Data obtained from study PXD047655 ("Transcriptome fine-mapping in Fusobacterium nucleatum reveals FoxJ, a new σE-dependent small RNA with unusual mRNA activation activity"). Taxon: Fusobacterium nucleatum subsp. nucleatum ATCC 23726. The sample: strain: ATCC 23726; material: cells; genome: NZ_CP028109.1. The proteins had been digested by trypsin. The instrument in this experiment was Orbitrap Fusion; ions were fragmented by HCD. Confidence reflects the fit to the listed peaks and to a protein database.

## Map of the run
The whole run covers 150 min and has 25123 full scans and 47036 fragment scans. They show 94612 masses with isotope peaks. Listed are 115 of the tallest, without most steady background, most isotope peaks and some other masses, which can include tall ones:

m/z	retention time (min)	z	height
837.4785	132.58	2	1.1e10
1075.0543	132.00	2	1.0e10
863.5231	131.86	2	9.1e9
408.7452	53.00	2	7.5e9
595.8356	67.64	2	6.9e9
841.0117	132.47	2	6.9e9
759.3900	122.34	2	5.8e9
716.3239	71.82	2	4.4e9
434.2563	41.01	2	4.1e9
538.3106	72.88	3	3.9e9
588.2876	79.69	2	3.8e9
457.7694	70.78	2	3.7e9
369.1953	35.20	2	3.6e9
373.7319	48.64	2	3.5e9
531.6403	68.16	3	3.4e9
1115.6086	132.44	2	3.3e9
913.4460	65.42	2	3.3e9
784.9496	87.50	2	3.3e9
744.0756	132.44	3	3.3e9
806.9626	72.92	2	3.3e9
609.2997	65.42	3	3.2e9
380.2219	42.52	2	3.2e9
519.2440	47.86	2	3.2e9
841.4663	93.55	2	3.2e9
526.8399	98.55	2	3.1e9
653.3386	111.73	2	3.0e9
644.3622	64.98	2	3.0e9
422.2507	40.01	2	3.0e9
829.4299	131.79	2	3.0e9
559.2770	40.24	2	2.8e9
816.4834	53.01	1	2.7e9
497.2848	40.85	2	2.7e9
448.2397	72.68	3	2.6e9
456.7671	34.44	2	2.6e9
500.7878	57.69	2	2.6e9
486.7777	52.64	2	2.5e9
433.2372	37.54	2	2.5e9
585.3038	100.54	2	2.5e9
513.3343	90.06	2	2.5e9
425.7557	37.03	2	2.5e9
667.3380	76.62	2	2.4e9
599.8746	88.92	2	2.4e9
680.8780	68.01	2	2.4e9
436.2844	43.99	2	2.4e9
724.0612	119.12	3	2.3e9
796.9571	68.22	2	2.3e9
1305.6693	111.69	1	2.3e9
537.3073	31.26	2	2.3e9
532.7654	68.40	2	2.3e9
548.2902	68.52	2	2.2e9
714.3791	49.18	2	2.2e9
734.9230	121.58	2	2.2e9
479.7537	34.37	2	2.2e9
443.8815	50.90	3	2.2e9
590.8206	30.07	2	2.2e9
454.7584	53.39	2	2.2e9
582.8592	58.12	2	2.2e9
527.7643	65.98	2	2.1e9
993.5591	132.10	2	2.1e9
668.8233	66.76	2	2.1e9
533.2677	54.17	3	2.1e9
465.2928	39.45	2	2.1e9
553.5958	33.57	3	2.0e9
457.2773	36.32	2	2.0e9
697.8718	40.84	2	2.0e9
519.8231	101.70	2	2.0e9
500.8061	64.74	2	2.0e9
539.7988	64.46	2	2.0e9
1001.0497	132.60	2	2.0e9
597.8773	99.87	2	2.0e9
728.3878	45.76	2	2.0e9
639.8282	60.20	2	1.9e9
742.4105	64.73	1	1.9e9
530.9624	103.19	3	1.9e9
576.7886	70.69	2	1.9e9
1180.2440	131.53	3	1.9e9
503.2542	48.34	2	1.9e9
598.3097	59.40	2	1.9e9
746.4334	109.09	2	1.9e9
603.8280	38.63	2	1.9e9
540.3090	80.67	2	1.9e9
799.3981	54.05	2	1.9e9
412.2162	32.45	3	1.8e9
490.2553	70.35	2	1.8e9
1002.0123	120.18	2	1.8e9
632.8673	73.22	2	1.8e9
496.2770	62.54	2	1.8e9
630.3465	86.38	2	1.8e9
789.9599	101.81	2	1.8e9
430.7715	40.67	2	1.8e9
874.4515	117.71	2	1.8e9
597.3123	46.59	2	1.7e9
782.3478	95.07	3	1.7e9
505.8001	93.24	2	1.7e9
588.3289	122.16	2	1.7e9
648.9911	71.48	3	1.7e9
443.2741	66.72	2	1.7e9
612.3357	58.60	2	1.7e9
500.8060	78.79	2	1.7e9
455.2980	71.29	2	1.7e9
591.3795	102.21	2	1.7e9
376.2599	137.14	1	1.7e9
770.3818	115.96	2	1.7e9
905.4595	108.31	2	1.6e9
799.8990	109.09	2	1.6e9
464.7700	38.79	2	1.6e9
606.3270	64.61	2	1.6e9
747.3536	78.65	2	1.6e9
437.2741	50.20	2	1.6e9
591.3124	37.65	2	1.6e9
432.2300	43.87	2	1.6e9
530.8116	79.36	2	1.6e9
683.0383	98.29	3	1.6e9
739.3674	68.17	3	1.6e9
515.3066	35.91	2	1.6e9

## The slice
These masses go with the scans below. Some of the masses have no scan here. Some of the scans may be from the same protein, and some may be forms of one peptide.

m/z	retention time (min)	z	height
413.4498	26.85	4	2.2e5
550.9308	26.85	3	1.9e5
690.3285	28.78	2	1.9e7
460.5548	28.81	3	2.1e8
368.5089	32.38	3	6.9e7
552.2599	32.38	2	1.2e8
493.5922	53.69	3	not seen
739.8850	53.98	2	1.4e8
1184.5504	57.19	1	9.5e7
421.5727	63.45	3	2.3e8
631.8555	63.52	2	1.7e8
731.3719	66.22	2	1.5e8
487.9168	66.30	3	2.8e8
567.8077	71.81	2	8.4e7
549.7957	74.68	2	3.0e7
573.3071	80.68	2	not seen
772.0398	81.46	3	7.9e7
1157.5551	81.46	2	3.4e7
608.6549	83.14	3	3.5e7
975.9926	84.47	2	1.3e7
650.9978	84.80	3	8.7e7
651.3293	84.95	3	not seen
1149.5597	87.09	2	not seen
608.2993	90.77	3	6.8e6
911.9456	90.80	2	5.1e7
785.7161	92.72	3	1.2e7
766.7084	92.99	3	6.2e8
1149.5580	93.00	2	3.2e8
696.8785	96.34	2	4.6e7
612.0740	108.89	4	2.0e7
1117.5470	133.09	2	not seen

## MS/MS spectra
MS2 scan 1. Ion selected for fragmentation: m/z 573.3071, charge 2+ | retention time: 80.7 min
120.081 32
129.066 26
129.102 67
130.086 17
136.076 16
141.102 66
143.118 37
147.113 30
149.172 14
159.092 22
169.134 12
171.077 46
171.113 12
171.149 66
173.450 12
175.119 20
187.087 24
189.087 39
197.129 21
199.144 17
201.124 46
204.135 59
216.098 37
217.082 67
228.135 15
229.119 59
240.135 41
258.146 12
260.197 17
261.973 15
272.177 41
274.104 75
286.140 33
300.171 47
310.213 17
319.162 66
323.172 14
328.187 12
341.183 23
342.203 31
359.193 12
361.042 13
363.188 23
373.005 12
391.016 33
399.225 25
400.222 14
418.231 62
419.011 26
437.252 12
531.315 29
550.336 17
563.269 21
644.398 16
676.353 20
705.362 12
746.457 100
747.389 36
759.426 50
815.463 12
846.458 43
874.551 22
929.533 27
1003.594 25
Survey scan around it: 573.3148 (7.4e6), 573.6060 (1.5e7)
Ion assignments: 129.102 = y1-H2O, 130.086 = y1-NH3, 147.113 = y1, 189.087 = a2, 204.135 = y2, 217.082 = b2, 274.104 = b3, 286.140 = int(DGI), 319.162 = y3, 328.187 = int(IVD), 342.203 = int(IDL), 399.225 = int(GIDL), 400.222 = y4-H2O, 418.231 = y4, 531.315 = y5, 644.398 = y6, 759.426 = y7, 929.533 = y9
Possible identities:
1) TDGIDLIVDGK (very strong)
Protein: Cytosol non-specific dipeptidase (pepD, D5REV5)
Probably co-isolated: LWVALAESEK, charge 2, m/z 573.31; its peaks: 300.171 = b2, 363.188 = y3, 563.269 = y5, 676.353 = y6, 747.389 = y7, 846.458 = y8

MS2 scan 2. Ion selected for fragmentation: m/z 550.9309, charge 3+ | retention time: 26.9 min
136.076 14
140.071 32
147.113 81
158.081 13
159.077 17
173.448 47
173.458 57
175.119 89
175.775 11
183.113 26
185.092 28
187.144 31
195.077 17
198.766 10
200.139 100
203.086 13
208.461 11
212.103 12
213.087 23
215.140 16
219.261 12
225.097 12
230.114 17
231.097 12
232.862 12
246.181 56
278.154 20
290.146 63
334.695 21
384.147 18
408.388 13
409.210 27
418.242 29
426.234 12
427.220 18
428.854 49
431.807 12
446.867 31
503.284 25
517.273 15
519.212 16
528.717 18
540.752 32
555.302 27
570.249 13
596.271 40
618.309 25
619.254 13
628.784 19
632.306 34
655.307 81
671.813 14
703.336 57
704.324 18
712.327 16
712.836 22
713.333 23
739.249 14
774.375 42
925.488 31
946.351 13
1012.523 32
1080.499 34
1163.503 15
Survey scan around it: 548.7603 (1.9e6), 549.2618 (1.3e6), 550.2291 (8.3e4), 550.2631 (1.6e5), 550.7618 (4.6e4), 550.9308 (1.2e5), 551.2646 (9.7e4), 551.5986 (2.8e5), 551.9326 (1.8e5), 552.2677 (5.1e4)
Ion assignments: 175.119 = y1, 200.139 = a2, 278.154 = y4^2+, 290.146 = y2, 334.695 = y5^2+, 418.242 = y3, 555.302 = y4, 712.327 = y13^2+, 925.488 = y8, 1012.523 = y9
Possible identities:
1) NLC(+57.02)GGHSGAEIHKN(+0.98)R (very strong)
Protein: Cytosol non-specific dipeptidase (pepD, D5REV5)

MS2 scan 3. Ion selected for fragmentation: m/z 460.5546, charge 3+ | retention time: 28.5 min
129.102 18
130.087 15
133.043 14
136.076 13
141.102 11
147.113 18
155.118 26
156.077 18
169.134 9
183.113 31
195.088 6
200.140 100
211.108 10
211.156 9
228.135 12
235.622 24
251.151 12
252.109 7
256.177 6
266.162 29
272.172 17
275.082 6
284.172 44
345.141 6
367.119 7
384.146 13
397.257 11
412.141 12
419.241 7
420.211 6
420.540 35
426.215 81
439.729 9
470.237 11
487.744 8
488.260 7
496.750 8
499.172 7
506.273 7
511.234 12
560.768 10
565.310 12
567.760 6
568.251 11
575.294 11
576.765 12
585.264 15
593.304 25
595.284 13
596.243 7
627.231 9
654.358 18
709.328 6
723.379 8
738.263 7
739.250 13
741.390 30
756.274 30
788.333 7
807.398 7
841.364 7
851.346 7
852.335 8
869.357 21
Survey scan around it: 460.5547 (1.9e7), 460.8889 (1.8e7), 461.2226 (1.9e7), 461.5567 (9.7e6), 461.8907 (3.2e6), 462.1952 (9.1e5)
Compared with scan 2, the neutral mass is about 271.13 Da lighter. Moved by the same mass, divided by the ion's charge: scan 2's y3 to 147.113 (y1 here), y4 to 284.172 (y2 here), y8 to 654.358 (y6 here), y9 to 741.390 (y7 here), y13^2+ to 576.765 (y11^2+ here).
Ion assignments: 129.102 = y1-H2O, 130.087 = y1-NH3, 133.043 = C(cam) immonium, 147.113 = y1, 200.140 = a2, 211.108 = b2-NH3, 228.135 = b2, 252.109 = int(GGH), 266.162 = y2-H2O, 275.082 = int(C(+57.02)GG), 284.172 = y2, 345.141 = int(SGAE), 397.257 = y3, 412.141 = int(C(+57.02)GGH), 439.729 = y8^2+, 487.744 = y10-H2O^2+, 496.750 = y10^2+, 567.760 = y11-H2O^2+, 568.251 = y11-NH3^2+, 576.765 = y11^2+, 654.358 = y6, 723.379 = y7-H2O, 741.390 = y7
Possible identities:
1) NLC(+57.02)GGHSGAEIHK (very strong)
Protein: Cytosol non-specific dipeptidase (pepD, D5REV5)

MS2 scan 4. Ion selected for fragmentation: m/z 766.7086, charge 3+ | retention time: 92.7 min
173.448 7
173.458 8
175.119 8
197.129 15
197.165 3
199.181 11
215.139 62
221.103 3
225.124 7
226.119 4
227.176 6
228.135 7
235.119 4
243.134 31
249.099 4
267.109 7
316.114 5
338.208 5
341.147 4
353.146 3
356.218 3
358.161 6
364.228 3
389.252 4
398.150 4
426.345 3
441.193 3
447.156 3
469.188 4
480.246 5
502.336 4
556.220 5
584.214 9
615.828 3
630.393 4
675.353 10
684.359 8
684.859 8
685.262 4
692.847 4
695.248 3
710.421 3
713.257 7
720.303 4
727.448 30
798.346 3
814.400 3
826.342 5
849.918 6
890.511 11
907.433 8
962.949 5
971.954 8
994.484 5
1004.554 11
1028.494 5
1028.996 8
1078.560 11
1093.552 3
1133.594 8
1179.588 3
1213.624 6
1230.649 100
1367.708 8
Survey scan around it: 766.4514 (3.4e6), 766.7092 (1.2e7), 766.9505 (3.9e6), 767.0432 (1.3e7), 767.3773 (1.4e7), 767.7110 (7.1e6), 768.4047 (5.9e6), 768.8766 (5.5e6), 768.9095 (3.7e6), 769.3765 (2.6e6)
Ion assignments: 175.119 = y1, 199.181 = int(LL-CO), 215.139 = a2, 225.124 = b2-H2O, 226.119 = int(PQ), 227.176 = int(LL), 235.119 = int(HP), 243.134 = b2, 249.099 = int(EH-H2O), 267.109 = int(EH), 316.114 = int(EDA), 338.208 = b3-H2O, 341.147 = int(PEN), 356.218 = b3, 358.161 = int(LED), 364.228 = y6^2+, 389.252 = y3, 398.150 = int(MEH), 447.156 = int(EDAM), 469.188 = int(AMEH), 502.336 = y4, 615.828 = y10^2+, 630.393 = y5, 675.353 = y11-H2O^2+, 684.359 = y11^2+, 684.859 = y11^2+ M+1, 710.421 = y6-NH3, 727.448 = y6, 814.400 = y13^2+, 849.918 = y14^2+, 890.511 = y7, 907.433 = y15^2+, 962.949 = y16-H2O^2+, 971.954 = y16^2+, 1004.554 = y8, 1028.494 = y17^2+, 1028.996 = y17^2+ M+1, 1133.594 = y9, 1213.624 = y10-NH3, 1230.649 = y10, 1367.708 = y11
Possible identities:
1) ELLEDAMEHPENYPQLTIR (very strong)
Protein: Formate acetyltransferase (pflB, D5RDZ7)

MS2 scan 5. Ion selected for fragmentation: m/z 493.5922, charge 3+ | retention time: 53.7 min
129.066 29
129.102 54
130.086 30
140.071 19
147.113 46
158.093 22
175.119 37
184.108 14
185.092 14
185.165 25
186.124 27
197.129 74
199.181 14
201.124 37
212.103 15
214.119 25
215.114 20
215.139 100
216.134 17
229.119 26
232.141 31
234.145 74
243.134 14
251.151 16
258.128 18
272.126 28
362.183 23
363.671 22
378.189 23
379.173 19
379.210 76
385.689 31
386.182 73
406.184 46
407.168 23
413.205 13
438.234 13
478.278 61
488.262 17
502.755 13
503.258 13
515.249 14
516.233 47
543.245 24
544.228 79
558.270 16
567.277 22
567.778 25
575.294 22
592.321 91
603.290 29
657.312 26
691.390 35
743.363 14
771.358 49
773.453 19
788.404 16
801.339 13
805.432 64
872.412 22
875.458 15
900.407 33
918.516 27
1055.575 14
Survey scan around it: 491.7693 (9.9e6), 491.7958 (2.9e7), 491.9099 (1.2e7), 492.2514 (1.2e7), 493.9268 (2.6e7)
Ion assignments: 158.093 = y1-NH3, 175.119 = y1, 186.124 = int(NV-CO), 212.103 = b2-H2O, 214.119 = int(NV), 215.114 = y2-NH3, 232.141 = y2, 251.151 = int(HL), 272.126 = b5-H2O^2+, 362.183 = y3-NH3, 379.210 = y3, 385.689 = b7-H2O^2+, 386.182 = b7-NH3^2+, 406.184 = b4-H2O, 407.168 = b4-NH3, 478.278 = y4, 543.245 = b5-H2O, 544.228 = b5-NH3, 575.294 = y5-NH3, 592.321 = y5, 657.312 = b6-NH3, 691.390 = y6, 771.358 = b7-NH3, 788.404 = y7-NH3, 805.432 = y7, 918.516 = y8, 1055.575 = y9
Possible identities:
1) QTGHHLNVNVFGR (very strong)
Protein: Formate acetyltransferase (pflB, D5RDZ7)

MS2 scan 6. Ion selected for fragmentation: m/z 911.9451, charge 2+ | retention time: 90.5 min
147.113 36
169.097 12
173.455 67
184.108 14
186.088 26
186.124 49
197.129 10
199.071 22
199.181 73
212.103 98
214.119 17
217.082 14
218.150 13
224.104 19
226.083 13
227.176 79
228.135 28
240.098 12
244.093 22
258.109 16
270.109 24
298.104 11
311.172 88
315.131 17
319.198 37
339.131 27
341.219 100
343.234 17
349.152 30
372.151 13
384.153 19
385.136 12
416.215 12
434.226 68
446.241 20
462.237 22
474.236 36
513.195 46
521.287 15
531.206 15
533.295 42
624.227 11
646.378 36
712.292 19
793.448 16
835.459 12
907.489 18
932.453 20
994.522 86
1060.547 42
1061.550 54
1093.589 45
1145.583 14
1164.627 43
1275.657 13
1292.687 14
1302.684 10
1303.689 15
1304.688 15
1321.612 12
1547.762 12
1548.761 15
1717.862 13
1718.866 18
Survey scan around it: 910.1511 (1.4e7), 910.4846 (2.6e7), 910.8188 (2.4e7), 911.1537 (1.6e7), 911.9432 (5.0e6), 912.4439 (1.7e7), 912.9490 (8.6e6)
Ion assignments: 147.113 = y1, 199.071 = b2-H2O, 217.082 = b2, 218.150 = y2, 270.109 = b3-H2O, 315.131 = int(ANE), 319.198 = y3, 349.152 = int(SNF), 372.151 = int(NEQ), 384.153 = b4-H2O, 385.136 = b4-NH3, 416.215 = y4-H2O, 434.226 = y4, 462.237 = int(SNFL), 513.195 = b5-H2O, 531.206 = b5, 533.295 = y5, 646.378 = y6, 712.292 = b7-H2O, 793.448 = y7, 907.489 = y8, 994.522 = y9, 1093.589 = y10, 1164.627 = y11, 1275.657 = y12-NH3, 1292.687 = y12
Possible identities:
1) ESANEQAVSNFLVDTAK (very strong)
Protein: Cytosol non-specific dipeptidase (pepD, D5REV5)

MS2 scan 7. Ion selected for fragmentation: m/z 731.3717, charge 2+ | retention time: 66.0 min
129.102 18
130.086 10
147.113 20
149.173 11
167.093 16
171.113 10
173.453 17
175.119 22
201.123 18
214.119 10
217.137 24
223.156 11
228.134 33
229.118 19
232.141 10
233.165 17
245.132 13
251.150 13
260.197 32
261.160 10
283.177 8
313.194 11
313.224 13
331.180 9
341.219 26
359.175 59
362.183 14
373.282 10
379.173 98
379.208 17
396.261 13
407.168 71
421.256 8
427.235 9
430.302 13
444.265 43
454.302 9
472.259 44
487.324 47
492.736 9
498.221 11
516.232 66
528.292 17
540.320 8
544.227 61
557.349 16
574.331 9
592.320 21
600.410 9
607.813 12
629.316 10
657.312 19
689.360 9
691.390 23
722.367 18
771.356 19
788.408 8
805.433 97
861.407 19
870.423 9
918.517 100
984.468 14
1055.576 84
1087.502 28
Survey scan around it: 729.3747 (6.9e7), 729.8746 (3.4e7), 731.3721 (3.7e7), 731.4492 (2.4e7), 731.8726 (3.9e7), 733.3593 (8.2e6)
Compared with scan 5, the neutral mass is about 17.03 Da lighter. Shared peaks include that scan's y1, y2, y3, y5, y6, y7, y8 and y9.
Ion assignments: 175.119 = y1, 214.119 = int(NV), 223.156 = int(HL-CO), 228.134 = int(LN), 232.141 = y2, 251.150 = int(HL), 362.183 = y3-NH3, 379.173 = a4, 379.208 = y3, 407.168 = b4, 492.736 = b9^2+, 516.232 = a5, 528.292 = y9^2+, 544.227 = b5, 592.320 = y5, 629.316 = a6, 657.312 = b6, 691.390 = y6, 722.367 = prec-H2O^2+, 771.356 = b7, 788.408 = y7-NH3, 805.433 = y7, 870.423 = b8, 918.517 = y8, 984.468 = b9, 1055.576 = y9
Possible identities:
1) (-17.03)-QTGHHLNVNVFGR (very strong)
Protein: Formate acetyltransferase (pflB, D5RDZ7)

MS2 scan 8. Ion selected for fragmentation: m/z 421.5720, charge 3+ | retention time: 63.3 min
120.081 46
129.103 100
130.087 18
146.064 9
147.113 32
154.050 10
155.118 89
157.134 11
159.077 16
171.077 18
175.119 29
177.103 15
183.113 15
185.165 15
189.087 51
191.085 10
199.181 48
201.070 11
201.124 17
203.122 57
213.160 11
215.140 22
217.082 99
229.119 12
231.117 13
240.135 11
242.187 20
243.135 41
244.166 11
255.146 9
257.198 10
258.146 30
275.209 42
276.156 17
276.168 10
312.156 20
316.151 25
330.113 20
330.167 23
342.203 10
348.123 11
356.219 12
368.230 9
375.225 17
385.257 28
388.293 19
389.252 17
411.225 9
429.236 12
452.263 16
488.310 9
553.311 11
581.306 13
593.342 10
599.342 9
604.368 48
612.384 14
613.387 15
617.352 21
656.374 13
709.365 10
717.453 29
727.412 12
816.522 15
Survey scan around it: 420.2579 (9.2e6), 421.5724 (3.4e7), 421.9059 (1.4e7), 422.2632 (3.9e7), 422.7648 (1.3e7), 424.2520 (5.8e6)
Ion assignments: 129.103 = y1-H2O, 130.087 = y1-NH3, 147.113 = y1, 203.122 = a2, 231.117 = b2, 257.198 = y2-H2O, 275.209 = y2, 388.293 = y3, 604.368 = y5, 717.453 = y6, 816.522 = y7
Possible identities:
1) VMSEVISEIKK (very strong)
Protein: Cytosol non-specific dipeptidase (pepD, D5REV5)

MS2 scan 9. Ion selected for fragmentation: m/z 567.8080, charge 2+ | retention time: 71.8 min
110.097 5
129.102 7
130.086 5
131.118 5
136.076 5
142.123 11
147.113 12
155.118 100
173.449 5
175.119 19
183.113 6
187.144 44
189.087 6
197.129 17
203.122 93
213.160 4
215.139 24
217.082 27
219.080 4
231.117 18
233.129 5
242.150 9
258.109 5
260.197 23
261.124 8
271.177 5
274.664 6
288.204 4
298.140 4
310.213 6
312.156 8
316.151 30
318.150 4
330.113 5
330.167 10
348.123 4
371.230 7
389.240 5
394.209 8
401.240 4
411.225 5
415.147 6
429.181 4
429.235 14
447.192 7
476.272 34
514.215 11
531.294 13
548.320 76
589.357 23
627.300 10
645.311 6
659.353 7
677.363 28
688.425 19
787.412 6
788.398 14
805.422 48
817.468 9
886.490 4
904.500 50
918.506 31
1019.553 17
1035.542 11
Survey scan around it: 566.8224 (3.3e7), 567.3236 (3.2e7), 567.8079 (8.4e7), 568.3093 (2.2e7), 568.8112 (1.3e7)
Against scan 8, this peptide measures about 128.09 Da lighter. Recurring here: scan 8's b2 and y1. Shifted by that mass: scan 8's y3 to 260.197 (y2 here), y5 to 476.272 (y4 here), y6 to 589.357 (y5 here), y7 to 688.425 (y6 here).
Ion assignments: 129.102 = y1-H2O, 130.086 = y1-NH3, 147.113 = y1, 203.122 = a2, 231.117 = b2, 260.197 = y2, 298.140 = int(SEV-H2O), 312.156 = int(ISE-H2O), 316.151 = int(SEV), 318.150 = b3, 330.113 = int(MSE-H2O), 330.167 = int(ISE), 348.123 = int(MSE), 371.230 = y3-H2O, 389.240 = y3, 429.181 = b4-H2O, 429.235 = int(SEVI), 447.192 = b4, 476.272 = y4, 589.357 = y5, 688.425 = y6, 817.468 = y7, 886.490 = y8-H2O, 904.500 = y8, 1035.542 = y9
Possible identities:
1) VMSEVISEIK (very strong)
Protein: Cytosol non-specific dipeptidase (pepD, D5REV5)
Probably co-isolated: ITIQEPYIR, charge 2, m/z 566.82; its peaks: 175.119 = y1, 215.139 = b2, 288.204 = y2, 548.320 = y4, 677.363 = y5, 805.422 = y6, 918.506 = y7, 1019.553 = y8

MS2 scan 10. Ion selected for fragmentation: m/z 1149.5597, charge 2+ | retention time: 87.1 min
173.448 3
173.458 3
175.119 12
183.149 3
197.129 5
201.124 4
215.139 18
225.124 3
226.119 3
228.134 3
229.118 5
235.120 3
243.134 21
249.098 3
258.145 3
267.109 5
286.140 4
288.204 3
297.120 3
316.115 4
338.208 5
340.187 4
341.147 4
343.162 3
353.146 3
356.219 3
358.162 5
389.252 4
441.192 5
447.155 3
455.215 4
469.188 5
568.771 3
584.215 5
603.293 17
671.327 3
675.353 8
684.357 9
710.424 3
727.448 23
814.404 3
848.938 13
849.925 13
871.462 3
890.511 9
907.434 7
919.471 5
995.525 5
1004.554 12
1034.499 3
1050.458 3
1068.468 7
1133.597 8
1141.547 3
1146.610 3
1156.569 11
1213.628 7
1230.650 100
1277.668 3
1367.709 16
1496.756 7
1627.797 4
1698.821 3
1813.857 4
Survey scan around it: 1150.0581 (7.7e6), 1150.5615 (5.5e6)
The same neutral mass as scan 4, in a different charge state, but 6 min earlier. Shared peaks include that scan's y8, y9, y10, y11, y11^2+, y13^2+, y14^2+ and y15^2+.
Ion assignments: 175.119 = y1, 215.139 = a2, 225.124 = b2-H2O, 226.119 = int(PQ), 235.120 = int(HP), 243.134 = b2, 249.098 = int(EH-H2O), 267.109 = int(EH), 288.204 = y2, 316.115 = int(EDA), 338.208 = b3-H2O, 341.147 = int(PEN), 356.219 = b3, 358.162 = int(LED), 389.252 = y3, 447.155 = int(EDAM), 469.188 = int(AMEH), 671.327 = b6, 675.353 = y11-H2O^2+, 684.357 = y11^2+, 710.424 = y6-NH3, 727.448 = y6, 814.404 = y13^2+, 849.925 = y14^2+, 890.511 = y7, 907.434 = y15^2+, 1004.554 = y8, 1050.458 = b9-H2O, 1068.468 = b9, 1133.597 = y9, 1213.628 = y10-NH3, 1230.650 = y10, 1367.709 = y11, 1496.756 = y12, 1627.797 = y13, 1698.821 = y14, 1813.857 = y15
Possible identities:
1) ELLEDAMEHPENYPQLTIR (very strong)
Protein: Formate acetyltransferase (pflB, D5RDZ7)

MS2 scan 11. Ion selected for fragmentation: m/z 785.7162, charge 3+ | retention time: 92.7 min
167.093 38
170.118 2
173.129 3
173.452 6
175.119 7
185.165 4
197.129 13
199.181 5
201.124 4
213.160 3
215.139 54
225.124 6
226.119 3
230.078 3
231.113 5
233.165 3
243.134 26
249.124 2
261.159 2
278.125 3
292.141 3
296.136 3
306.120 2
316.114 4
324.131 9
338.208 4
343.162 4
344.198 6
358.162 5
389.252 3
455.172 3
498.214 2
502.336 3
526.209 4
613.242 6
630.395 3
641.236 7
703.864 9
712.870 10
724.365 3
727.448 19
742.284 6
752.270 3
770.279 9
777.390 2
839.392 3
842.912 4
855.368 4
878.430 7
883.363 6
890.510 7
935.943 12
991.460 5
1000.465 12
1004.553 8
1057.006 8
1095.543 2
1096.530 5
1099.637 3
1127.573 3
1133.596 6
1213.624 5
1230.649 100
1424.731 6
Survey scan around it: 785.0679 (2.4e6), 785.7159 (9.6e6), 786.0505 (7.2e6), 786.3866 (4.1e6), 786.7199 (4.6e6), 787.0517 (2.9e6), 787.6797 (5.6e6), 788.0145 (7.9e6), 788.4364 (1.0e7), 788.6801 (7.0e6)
Compared with scan 10, the neutral mass is about 57.02 Da heavier. The peaks in common include scan 10's b2, y1, y3, y6, y7, y8, y9 and y10. Moved by the same mass, divided by the ion's charge: that scan's y11 to 1424.731, y11^2+ to 712.870, y13^2+ to 842.912, y14^2+ to 878.430, y15^2+ to 935.943.
Ion assignments: 175.119 = y1, 215.139 = a2, 225.124 = b2-H2O, 226.119 = int(PQ), 243.134 = b2, 292.141 = int(H(+57.02)P), 296.136 = int(EH(+57.02)-CO), 306.120 = int(EH(+57.02)-H2O), 316.114 = int(EDA), 324.131 = int(EH(+57.02)), 338.208 = b3-H2O, 358.162 = int(LED), 389.252 = y3, 455.172 = int(MEH(+57.02)), 502.336 = y4, 526.209 = int(AMEH(+57.02)), 630.395 = y5, 703.864 = y11-H2O^2+, 712.870 = y11^2+, 727.448 = y6, 777.390 = y12^2+, 842.912 = y13^2+, 878.430 = y14^2+, 890.510 = y7, 935.943 = y15^2+, 991.460 = y16-H2O^2+, 1000.465 = y16^2+, 1004.553 = y8, 1057.006 = y17^2+, 1133.596 = y9, 1213.624 = y10-NH3, 1230.649 = y10, 1424.731 = y11
Possible identities:
1) ELLEDAMEH(+57.02)PENYPQLTIR (strong)
Protein: Formate acetyltransferase (pflB, D5RDZ7)

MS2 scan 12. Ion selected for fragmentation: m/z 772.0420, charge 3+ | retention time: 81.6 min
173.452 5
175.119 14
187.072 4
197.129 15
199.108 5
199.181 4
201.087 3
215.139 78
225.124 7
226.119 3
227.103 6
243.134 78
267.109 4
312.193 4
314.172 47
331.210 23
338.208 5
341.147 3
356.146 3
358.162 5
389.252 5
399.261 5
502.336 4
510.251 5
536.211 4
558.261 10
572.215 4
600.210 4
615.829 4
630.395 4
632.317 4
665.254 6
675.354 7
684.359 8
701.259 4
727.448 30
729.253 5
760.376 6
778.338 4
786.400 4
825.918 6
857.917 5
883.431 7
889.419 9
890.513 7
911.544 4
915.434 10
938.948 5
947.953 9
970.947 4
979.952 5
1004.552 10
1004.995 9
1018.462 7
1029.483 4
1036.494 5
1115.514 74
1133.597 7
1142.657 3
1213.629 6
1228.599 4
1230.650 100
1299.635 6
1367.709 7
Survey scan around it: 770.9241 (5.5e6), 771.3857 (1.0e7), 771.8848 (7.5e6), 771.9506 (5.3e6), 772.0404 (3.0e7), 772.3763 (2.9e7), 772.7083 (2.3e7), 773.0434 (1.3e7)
Relative to scan 10, this peptide measures about 16.00 Da heavier. Shared peaks include scan 10's y3, y6, y7, y8, y9, y10, y11 and y11^2+. Moved by the same mass, divided by the ion's charge: scan 10's y14^2+ to 857.917, y15^2+ to 915.434.
Ion assignments: 175.119 = y1, 187.072 = int(DA), 199.108 = int(PE-CO), 215.139 = a2, 225.124 = b2-H2O, 226.119 = int(PQ), 227.103 = int(PE), 243.134 = b2, 267.109 = int(EH), 338.208 = b3-H2O, 341.147 = int(PEN), 358.162 = int(LED), 389.252 = y3, 502.336 = y4, 615.829 = y10^2+, 630.395 = y5, 675.354 = y11-H2O^2+, 684.359 = y11^2+, 727.448 = y6, 825.918 = y14-CH4SO^2+, 857.917 = y14^2+, 883.431 = y15-CH4SO^2+, 890.513 = y7, 915.434 = y15^2+, 947.953 = y16-CH4SO^2+, 970.947 = y16-H2O^2+, 979.952 = y16^2+, 1004.552 = y8, 1036.494 = y17^2+, 1133.597 = y9, 1213.629 = y10-NH3, 1230.650 = y10, 1367.709 = y11
Possible identities:
1) ELLEDAM(+15.99)EHPENYPQLTIR (very strong)
Protein: Formate acetyltransferase (pflB, D5RDZ7)

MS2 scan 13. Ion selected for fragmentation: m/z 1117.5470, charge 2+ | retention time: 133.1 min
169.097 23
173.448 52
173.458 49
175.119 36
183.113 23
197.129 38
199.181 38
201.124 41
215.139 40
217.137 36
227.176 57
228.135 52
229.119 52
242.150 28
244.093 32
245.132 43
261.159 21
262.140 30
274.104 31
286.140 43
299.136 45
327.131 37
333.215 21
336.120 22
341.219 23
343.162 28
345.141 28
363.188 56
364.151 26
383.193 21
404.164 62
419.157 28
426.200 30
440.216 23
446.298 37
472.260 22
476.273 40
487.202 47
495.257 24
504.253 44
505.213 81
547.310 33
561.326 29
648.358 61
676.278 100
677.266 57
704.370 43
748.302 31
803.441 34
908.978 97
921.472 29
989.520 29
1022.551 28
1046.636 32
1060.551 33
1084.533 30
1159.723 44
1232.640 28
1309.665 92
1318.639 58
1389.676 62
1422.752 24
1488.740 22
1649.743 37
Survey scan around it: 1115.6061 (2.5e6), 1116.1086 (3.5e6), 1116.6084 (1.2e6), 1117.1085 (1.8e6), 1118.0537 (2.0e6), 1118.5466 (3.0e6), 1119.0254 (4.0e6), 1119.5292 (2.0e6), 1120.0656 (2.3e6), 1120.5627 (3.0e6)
Ion assignments: 175.119 = y1, 217.137 = a2, 245.132 = b2, 472.260 = b4, 495.257 = y10^2+, 504.253 = y6, 704.370 = y8, 803.441 = y9, 989.520 = y10, 1060.551 = y11, 1318.639 = y13, 1649.743 = y16
Possible identities:
1) MLINIDSEEEAWVTVGSAGGR (strong)

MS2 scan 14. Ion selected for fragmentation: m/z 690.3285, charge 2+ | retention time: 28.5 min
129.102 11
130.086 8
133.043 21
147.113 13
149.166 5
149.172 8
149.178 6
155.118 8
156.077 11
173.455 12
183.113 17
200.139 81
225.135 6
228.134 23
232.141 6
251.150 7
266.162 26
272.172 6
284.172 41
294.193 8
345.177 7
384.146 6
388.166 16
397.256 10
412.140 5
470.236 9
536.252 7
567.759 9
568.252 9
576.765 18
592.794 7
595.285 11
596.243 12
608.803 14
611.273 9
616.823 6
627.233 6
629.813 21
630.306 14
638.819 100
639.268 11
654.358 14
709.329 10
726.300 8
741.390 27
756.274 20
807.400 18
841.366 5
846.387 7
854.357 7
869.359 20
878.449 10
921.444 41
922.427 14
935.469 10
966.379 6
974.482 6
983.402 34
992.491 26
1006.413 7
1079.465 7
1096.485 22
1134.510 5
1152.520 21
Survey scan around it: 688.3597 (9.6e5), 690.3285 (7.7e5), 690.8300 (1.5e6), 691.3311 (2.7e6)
The same neutral mass as scan 3, at another charge and at about the same time. Shared peaks include that scan's b2, y1, y2, y3, y6, y7 and y11^2+.
Ion assignments: 129.102 = y1-H2O, 130.086 = y1-NH3, 133.043 = C(cam) immonium, 147.113 = y1, 200.139 = a2, 228.134 = b2, 251.150 = int(IH), 266.162 = y2-H2O, 284.172 = y2, 388.166 = b3, 397.256 = y3, 412.140 = int(C(+57.02)GGH), 567.759 = y11-H2O^2+, 568.252 = y11-NH3^2+, 576.765 = y11^2+, 611.273 = a6, 639.268 = b6, 654.358 = y6, 726.300 = b7, 741.390 = y7, 854.357 = b9, 878.449 = y8, 935.469 = y9, 966.379 = b10-NH3, 974.482 = y10-H2O, 983.402 = b10, 992.491 = y10, 1079.465 = b11-NH3, 1096.485 = b11, 1134.510 = y11-H2O, 1152.520 = y11
Possible identities:
1) NLC(+57.02)GGHSGAEIHK (very strong)
Protein: Cytosol non-specific dipeptidase (pepD, D5REV5)

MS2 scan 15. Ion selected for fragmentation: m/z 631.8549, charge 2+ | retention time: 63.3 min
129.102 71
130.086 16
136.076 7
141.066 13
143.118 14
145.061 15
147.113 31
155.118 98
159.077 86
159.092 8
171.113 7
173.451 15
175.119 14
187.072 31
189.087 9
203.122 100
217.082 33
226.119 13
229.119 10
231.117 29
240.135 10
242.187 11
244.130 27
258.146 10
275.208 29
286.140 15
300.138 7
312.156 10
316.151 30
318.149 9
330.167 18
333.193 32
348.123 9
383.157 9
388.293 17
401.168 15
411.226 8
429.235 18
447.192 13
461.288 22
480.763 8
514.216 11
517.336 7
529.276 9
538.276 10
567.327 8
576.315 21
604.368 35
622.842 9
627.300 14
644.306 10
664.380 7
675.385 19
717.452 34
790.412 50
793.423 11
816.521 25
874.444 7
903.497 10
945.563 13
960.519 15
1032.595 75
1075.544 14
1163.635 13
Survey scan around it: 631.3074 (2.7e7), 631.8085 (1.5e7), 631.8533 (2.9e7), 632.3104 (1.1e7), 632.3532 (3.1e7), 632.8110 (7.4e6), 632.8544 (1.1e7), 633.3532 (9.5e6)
Same neutral mass as scan 8, in a different charge state and at about the same time. The peaks in common include that scan's b2, y1, y2, y3, y5, y6 and y7.
Ion assignments: 129.102 = y1-H2O, 130.086 = y1-NH3, 147.113 = y1, 203.122 = a2, 231.117 = b2, 275.208 = y2, 300.138 = b3-H2O, 312.156 = int(ISE-H2O), 316.151 = int(SEV), 318.149 = b3, 330.167 = int(ISE), 348.123 = int(MSE), 388.293 = y3, 429.235 = int(SEVI), 447.192 = b4, 517.336 = y4, 604.368 = y5, 717.452 = y6, 816.521 = y7, 945.563 = y8, 1032.595 = y9, 1163.635 = y10
Possible identities:
1) VMSEVISEIKK (very strong)
Protein: Cytosol non-specific dipeptidase (pepD, D5REV5)

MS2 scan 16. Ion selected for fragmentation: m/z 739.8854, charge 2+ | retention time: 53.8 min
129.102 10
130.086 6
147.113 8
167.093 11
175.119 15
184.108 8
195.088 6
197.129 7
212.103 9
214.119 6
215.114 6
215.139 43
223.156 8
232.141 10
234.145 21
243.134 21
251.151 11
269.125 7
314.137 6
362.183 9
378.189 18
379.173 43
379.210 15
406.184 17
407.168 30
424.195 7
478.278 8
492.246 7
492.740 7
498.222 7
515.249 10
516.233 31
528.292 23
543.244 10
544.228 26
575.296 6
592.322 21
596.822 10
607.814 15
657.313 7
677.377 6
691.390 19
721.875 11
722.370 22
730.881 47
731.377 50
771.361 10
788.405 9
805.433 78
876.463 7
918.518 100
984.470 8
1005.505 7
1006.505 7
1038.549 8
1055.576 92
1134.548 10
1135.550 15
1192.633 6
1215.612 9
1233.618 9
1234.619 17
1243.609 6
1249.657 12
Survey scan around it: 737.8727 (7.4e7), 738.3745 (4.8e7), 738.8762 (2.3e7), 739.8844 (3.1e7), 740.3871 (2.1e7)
Same neutral mass as scan 5, at another charge and at about the same time. Shared peaks include that scan's y2, y3, y4, y5, y6, y7, y8 and y9.
Ion assignments: 167.093 = int(GH-CO), 175.119 = y1, 195.088 = int(GH), 212.103 = b2-H2O, 214.119 = int(NV), 215.114 = y2-NH3, 223.156 = int(HL-CO), 232.141 = y2, 251.151 = int(HL), 269.125 = b3-H2O, 362.183 = y3-NH3, 379.210 = y3, 406.184 = b4-H2O, 407.168 = b4-NH3, 424.195 = b4, 478.278 = y4, 492.246 = b9-H2O^2+, 492.740 = b9-NH3^2+, 528.292 = y9^2+, 543.244 = b5-H2O, 544.228 = b5-NH3, 575.296 = y5-NH3, 592.322 = y5, 596.822 = y10^2+, 657.313 = b6-NH3, 691.390 = y6, 730.881 = prec-H2O^2+, 731.377 = prec-NH3^2+, 771.361 = b7-NH3, 788.405 = y7-NH3, 805.433 = y7, 918.518 = y8, 984.470 = b9-NH3, 1038.549 = y9-NH3, 1055.576 = y9, 1192.633 = y10, 1249.657 = y11
Possible identities:
1) QTGHHLNVNVFGR (very strong)
Protein: Formate acetyltransferase (pflB, D5RDZ7)

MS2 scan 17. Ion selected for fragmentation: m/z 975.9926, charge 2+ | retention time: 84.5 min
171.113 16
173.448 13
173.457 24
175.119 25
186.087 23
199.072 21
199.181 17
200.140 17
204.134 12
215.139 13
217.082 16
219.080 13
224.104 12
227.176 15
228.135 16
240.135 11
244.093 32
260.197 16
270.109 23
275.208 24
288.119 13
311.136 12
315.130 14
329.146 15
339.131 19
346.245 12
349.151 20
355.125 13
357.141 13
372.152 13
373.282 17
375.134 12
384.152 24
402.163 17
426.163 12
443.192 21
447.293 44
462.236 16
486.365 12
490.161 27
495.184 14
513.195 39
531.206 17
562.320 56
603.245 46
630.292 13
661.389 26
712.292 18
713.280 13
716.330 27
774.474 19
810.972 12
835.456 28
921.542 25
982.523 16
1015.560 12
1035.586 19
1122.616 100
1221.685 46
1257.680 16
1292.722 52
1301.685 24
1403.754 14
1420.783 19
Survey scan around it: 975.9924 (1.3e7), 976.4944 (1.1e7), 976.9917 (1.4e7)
Against scan 6, this peptide measures about 128.10 Da heavier. The peaks in common include that scan's b2 and b5. Shifted by that mass: that scan's y1 to 275.208 (y2 here), y2 to 346.245 (y3 here), y3 to 447.293 (y4 here), y4 to 562.320 (y5 here), y5 to 661.389 (y6 here).
Ion assignments: 171.113 = int(AV), 186.087 = int(AN), 199.072 = b2-H2O, 200.140 = int(AK), 217.082 = b2, 244.093 = int(NE), 270.109 = b3-H2O, 275.208 = y2, 288.119 = b3, 311.136 = int(EQA-H2O), 315.130 = int(ANE), 329.146 = int(EQA), 346.245 = y3, 349.151 = int(SNF), 372.152 = int(NEQ), 384.152 = b4-H2O, 402.163 = b4, 443.192 = int(ANEQ), 447.293 = y4, 462.236 = int(SNFL), 513.195 = b5-H2O, 531.206 = b5, 562.320 = y5, 661.389 = y6, 712.292 = b7-H2O, 713.280 = b7-NH3, 774.474 = y7, 921.542 = y8, 1035.586 = y9, 1122.616 = y10, 1221.685 = y11, 1292.722 = y12, 1403.754 = y13-NH3, 1420.783 = y13
Possible identities:
1) ESANEQAVSNFLVDTAKK (very strong)
Protein: Cytosol non-specific dipeptidase (pepD, D5REV5)

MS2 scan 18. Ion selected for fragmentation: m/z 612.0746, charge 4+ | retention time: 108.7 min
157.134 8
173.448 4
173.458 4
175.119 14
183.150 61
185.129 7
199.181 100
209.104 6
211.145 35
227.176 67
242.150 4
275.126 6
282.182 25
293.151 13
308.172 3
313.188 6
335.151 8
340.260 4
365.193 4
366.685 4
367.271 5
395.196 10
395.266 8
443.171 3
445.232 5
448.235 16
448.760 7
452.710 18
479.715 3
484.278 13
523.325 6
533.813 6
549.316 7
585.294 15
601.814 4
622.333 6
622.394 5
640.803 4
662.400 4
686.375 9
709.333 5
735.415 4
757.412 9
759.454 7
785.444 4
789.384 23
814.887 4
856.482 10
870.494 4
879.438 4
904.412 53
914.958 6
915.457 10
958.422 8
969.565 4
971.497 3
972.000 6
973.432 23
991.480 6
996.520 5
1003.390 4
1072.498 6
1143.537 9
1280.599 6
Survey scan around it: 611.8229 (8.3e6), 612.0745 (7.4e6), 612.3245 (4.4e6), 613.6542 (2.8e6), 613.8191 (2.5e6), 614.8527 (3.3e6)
Ion assignments: no assignments
Possible identities: unknown

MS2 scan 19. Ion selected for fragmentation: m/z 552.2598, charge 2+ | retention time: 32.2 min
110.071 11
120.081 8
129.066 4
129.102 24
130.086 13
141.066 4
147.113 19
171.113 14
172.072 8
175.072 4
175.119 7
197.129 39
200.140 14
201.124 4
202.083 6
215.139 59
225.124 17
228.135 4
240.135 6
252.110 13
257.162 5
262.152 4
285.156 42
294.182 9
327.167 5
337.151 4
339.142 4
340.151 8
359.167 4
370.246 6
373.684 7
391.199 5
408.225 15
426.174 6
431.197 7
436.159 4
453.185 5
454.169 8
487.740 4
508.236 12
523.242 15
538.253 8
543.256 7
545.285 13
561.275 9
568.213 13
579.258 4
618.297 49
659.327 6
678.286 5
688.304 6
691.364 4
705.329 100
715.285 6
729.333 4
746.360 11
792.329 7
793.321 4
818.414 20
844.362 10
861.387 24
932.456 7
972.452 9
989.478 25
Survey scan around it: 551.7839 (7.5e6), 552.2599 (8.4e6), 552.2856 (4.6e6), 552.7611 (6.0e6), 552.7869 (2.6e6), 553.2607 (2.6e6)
Ion assignments: 110.071 = H immonium, 120.081 = F immonium, 129.102 = y1-H2O, 130.086 = y1-NH3, 147.113 = y1, 215.139 = a2, 225.124 = b2-H2O, 294.182 = y2, 339.142 = int(SNH), 340.151 = b3-H2O, 373.684 = y6^2+, 391.199 = y3-NH3, 408.225 = y3, 431.197 = y7^2+, 453.185 = int(SNHN), 454.169 = int(DSNH), 487.740 = y8^2+, 543.256 = prec-H2O^2+, 545.285 = y4, 659.327 = y5, 678.286 = b6-H2O, 729.333 = y6-NH3, 746.360 = y6, 792.329 = b7-H2O, 844.362 = y7-NH3, 861.387 = y7
Possible identities:
1) ELDSNHNFK (very strong)
Protein: Cytosol non-specific dipeptidase (pepD, D5REV5)
Probably co-isolated: IGNLSGGQNSR, charge 2, m/z 551.78; its peaks: 171.113 = b2, 175.119 = y1, 262.152 = y2, 285.156 = b3, 561.275 = y5, 618.297 = y6, 705.329 = y7, 818.414 = y8, 932.456 = y9, 989.478 = y10

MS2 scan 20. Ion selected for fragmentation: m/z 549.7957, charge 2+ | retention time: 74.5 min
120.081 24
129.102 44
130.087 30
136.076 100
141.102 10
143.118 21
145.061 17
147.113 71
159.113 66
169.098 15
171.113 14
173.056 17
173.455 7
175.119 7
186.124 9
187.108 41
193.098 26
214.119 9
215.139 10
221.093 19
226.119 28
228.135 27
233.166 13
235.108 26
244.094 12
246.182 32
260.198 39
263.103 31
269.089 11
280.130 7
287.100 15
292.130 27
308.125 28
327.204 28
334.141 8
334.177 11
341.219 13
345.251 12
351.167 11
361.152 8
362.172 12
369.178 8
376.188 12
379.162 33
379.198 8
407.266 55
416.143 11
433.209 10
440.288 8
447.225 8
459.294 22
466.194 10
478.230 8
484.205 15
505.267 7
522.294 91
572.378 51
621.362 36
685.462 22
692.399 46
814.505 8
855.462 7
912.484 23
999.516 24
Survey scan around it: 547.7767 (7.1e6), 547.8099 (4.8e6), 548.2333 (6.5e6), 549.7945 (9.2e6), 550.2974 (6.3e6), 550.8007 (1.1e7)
Ion assignments: 120.081 = F immonium, 129.102 = y1-H2O, 130.087 = y1-NH3, 136.076 = Y immonium, 143.118 = int(AV-CO), 145.061 = int(SG), 147.113 = y1, 159.113 = a2, 169.098 = b2-H2O, 171.113 = int(AV), 187.108 = b2, 193.098 = int(GY-CO), 221.093 = int(GY), 226.119 = b3-H2O, 235.108 = int(YA), 260.198 = y2, 263.103 = int(N(+0.98)F), 292.130 = int(GYA), 308.125 = int(SGY), 334.177 = int(YAV), 362.172 = int(VN(+0.98)F), 376.188 = int(N(+0.98)FI), 379.162 = int(SGYA), 407.266 = y3, 433.209 = int(AVN(+0.98)F), 478.230 = b5, 505.267 = y4-NH3, 522.294 = y4, 621.362 = y5, 692.399 = y6, 855.462 = y7, 912.484 = y8, 999.516 = y9
Possible identities:
1) VSGYAVN(+0.98)FIK (very strong)
Protein: Formate acetyltransferase (pflB, D5RDZ7)

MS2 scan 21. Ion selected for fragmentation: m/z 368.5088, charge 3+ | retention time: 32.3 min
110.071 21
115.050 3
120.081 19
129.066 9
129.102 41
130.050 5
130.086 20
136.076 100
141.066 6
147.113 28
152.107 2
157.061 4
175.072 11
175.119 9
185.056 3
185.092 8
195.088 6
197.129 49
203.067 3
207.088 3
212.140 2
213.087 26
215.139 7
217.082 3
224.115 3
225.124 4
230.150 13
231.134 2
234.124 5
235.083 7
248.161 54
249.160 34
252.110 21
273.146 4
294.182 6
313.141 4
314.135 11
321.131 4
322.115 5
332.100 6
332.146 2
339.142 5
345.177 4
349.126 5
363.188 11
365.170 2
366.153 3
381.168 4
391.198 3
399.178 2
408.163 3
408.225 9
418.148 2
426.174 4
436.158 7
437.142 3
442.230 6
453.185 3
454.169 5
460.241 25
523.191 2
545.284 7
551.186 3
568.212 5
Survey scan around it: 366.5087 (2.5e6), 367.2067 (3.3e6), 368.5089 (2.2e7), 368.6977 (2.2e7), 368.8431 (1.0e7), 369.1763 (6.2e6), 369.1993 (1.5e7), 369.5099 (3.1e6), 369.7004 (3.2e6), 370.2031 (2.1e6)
Same neutral mass as scan 19, at another charge and at about the same time. Recurring here: that scan's y1, y2, y3 and y4.
Ion assignments: 110.071 = H immonium, 120.081 = F immonium, 129.102 = y1-H2O, 130.086 = y1-NH3, 147.113 = y1, 215.139 = a2, 225.124 = b2-H2O, 273.146 = y4^2+, 294.182 = y2, 365.170 = y6-NH3^2+, 391.198 = y3-NH3, 408.225 = y3, 545.284 = y4
Possible identities:
1) ELDSNHNFK (very strong)
Protein: Cytosol non-specific dipeptidase (pepD, D5REV5)

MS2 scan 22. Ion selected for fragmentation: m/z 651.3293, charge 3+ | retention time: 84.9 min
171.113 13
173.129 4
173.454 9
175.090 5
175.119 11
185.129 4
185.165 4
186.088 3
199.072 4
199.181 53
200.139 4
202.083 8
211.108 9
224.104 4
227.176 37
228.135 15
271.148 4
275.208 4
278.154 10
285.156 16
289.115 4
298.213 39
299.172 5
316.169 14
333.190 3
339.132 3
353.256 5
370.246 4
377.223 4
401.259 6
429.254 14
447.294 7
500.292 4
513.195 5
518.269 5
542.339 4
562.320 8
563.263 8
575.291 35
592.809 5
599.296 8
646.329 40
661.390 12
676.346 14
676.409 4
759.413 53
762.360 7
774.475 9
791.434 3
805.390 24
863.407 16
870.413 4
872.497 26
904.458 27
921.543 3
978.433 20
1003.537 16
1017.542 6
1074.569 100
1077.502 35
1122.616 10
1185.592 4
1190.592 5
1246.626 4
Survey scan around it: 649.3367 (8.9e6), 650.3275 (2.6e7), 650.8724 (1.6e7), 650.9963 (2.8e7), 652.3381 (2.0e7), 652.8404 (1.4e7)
Ion assignments: 199.072 = b2-H2O, 275.208 = y2, 447.294 = y4, 513.195 = b5-H2O, 562.320 = y5, 661.390 = y6, 774.475 = y7, 921.543 = y8, 1122.616 = y10
Possible identities:
1) ESANEQAVSNFLVDTAKK at M+1 (moderate)
2) ESANEQAVSDFLVDTAKK (very weak)
More than one sequence is compatible with the scan.
Protein: Cytosol non-specific dipeptidase (pepD, D5REV5), if the peptide is right

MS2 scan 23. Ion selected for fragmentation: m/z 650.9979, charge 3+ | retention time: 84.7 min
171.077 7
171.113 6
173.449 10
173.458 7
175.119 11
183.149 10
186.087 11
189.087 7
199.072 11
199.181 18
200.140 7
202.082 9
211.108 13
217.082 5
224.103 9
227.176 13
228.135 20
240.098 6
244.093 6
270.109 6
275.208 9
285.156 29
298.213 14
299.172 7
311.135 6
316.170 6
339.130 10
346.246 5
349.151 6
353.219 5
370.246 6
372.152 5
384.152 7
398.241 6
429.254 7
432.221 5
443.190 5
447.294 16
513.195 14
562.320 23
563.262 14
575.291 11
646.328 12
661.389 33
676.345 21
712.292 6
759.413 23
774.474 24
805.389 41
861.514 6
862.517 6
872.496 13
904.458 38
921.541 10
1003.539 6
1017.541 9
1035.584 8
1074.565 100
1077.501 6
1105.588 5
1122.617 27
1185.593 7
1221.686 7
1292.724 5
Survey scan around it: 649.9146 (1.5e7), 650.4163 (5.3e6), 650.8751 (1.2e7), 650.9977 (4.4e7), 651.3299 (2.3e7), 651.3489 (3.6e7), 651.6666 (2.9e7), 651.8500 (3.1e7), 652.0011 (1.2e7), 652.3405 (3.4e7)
Same neutral mass as scan 17, at another charge and at about the same time. Shared peaks include scan 17's y5, y6, y7, y8, y9, y10, y11 and y12.
Ion assignments: 189.087 = a2, 199.072 = b2-H2O, 217.082 = b2, 270.109 = b3-H2O, 275.208 = y2, 299.172 = int(QAV), 346.246 = y3, 349.151 = int(SNF), 372.152 = int(NEQ), 384.152 = b4-H2O, 443.190 = int(ANEQ), 447.294 = y4, 513.195 = b5-H2O, 562.320 = y5, 661.389 = y6, 712.292 = b7-H2O, 774.474 = y7, 921.541 = y8, 1035.584 = y9, 1105.588 = y10-NH3, 1122.617 = y10, 1221.686 = y11, 1292.724 = y12
Possible identities:
1) ESANEQAVSNFLVDTAKK (very strong)
Protein: Cytosol non-specific dipeptidase (pepD, D5REV5)
Probably co-isolated: VQGLVEIMQER, charge 2, m/z 651.35; its peaks: 175.119 = y1, 228.135 = b2, 285.156 = b3, 398.241 = b4, 432.221 = y3, 563.262 = y4, 676.345 = y5, 805.389 = y6, 904.458 = y7, 1017.541 = y8, 1074.565 = y9

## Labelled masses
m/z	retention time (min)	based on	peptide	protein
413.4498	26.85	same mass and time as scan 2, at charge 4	NLC(+57.02)GGHSGAEIHKN(+0.98)R	pepD
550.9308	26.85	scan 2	NLC(+57.02)GGHSGAEIHKN(+0.98)R	pepD
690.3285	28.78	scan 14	NLC(+57.02)GGHSGAEIHK	pepD
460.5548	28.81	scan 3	NLC(+57.02)GGHSGAEIHK	pepD
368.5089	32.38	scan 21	ELDSNHNFK	pepD
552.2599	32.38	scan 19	ELDSNHNFK	pepD
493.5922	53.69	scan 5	QTGHHLNVNVFGR	pflB
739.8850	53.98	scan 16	QTGHHLNVNVFGR	pflB
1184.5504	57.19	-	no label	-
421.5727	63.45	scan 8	VMSEVISEIKK	pepD
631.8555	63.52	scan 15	VMSEVISEIKK	pepD
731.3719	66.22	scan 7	(-17.03)-QTGHHLNVNVFGR	pflB
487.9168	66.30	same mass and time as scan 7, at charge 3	(-17.03)-QTGHHLNVNVFGR	pflB
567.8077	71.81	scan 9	VMSEVISEIK	pepD
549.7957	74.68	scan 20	VSGYAVN(+0.98)FIK	pflB
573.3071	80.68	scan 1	TDGIDLIVDGK	pepD
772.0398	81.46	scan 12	ELLEDAM(+15.99)EHPENYPQLTIR	pflB
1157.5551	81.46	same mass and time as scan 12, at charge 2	ELLEDAM(+15.99)EHPENYPQLTIR	pflB
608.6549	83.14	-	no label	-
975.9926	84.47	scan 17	ESANEQAVSNFLVDTAKK	pepD
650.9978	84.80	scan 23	ESANEQAVSNFLVDTAKK	pepD
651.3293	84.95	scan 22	ESANEQAVSNFLVDTAKK at M+1 (uncertain)	pepD, if the peptide is right
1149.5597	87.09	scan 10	ELLEDAMEHPENYPQLTIR	pflB
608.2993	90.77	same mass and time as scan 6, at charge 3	ESANEQAVSNFLVDTAK	pepD
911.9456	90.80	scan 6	ESANEQAVSNFLVDTAK	pepD
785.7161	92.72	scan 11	ELLEDAMEH(+57.02)PENYPQLTIR	pflB
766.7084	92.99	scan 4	ELLEDAMEHPENYPQLTIR	pflB
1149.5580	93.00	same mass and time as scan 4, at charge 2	ELLEDAMEHPENYPQLTIR	pflB
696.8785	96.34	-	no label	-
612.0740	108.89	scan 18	no label	-
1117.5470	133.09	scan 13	MLINIDSEEEAWVTVGSAGGR	-

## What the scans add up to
- Scans 1, 2, 3, 6, 8, 9, 14, 15, 17, 19, 21 and 23: 8 peptides of Cytosol non-specific dipeptidase (pepD, D5REV5). These scans cover residues 26-43, 85-104, 212-226 and 232-242 of its 486 residues. Scan 22 may belong here too.
- Scans 4, 5, 7, 10, 11, 12, 16 and 20: 3 peptides of Formate acetyltransferase (pflB, D5RDZ7). These scans cover residues 684-725 of its 743 residues.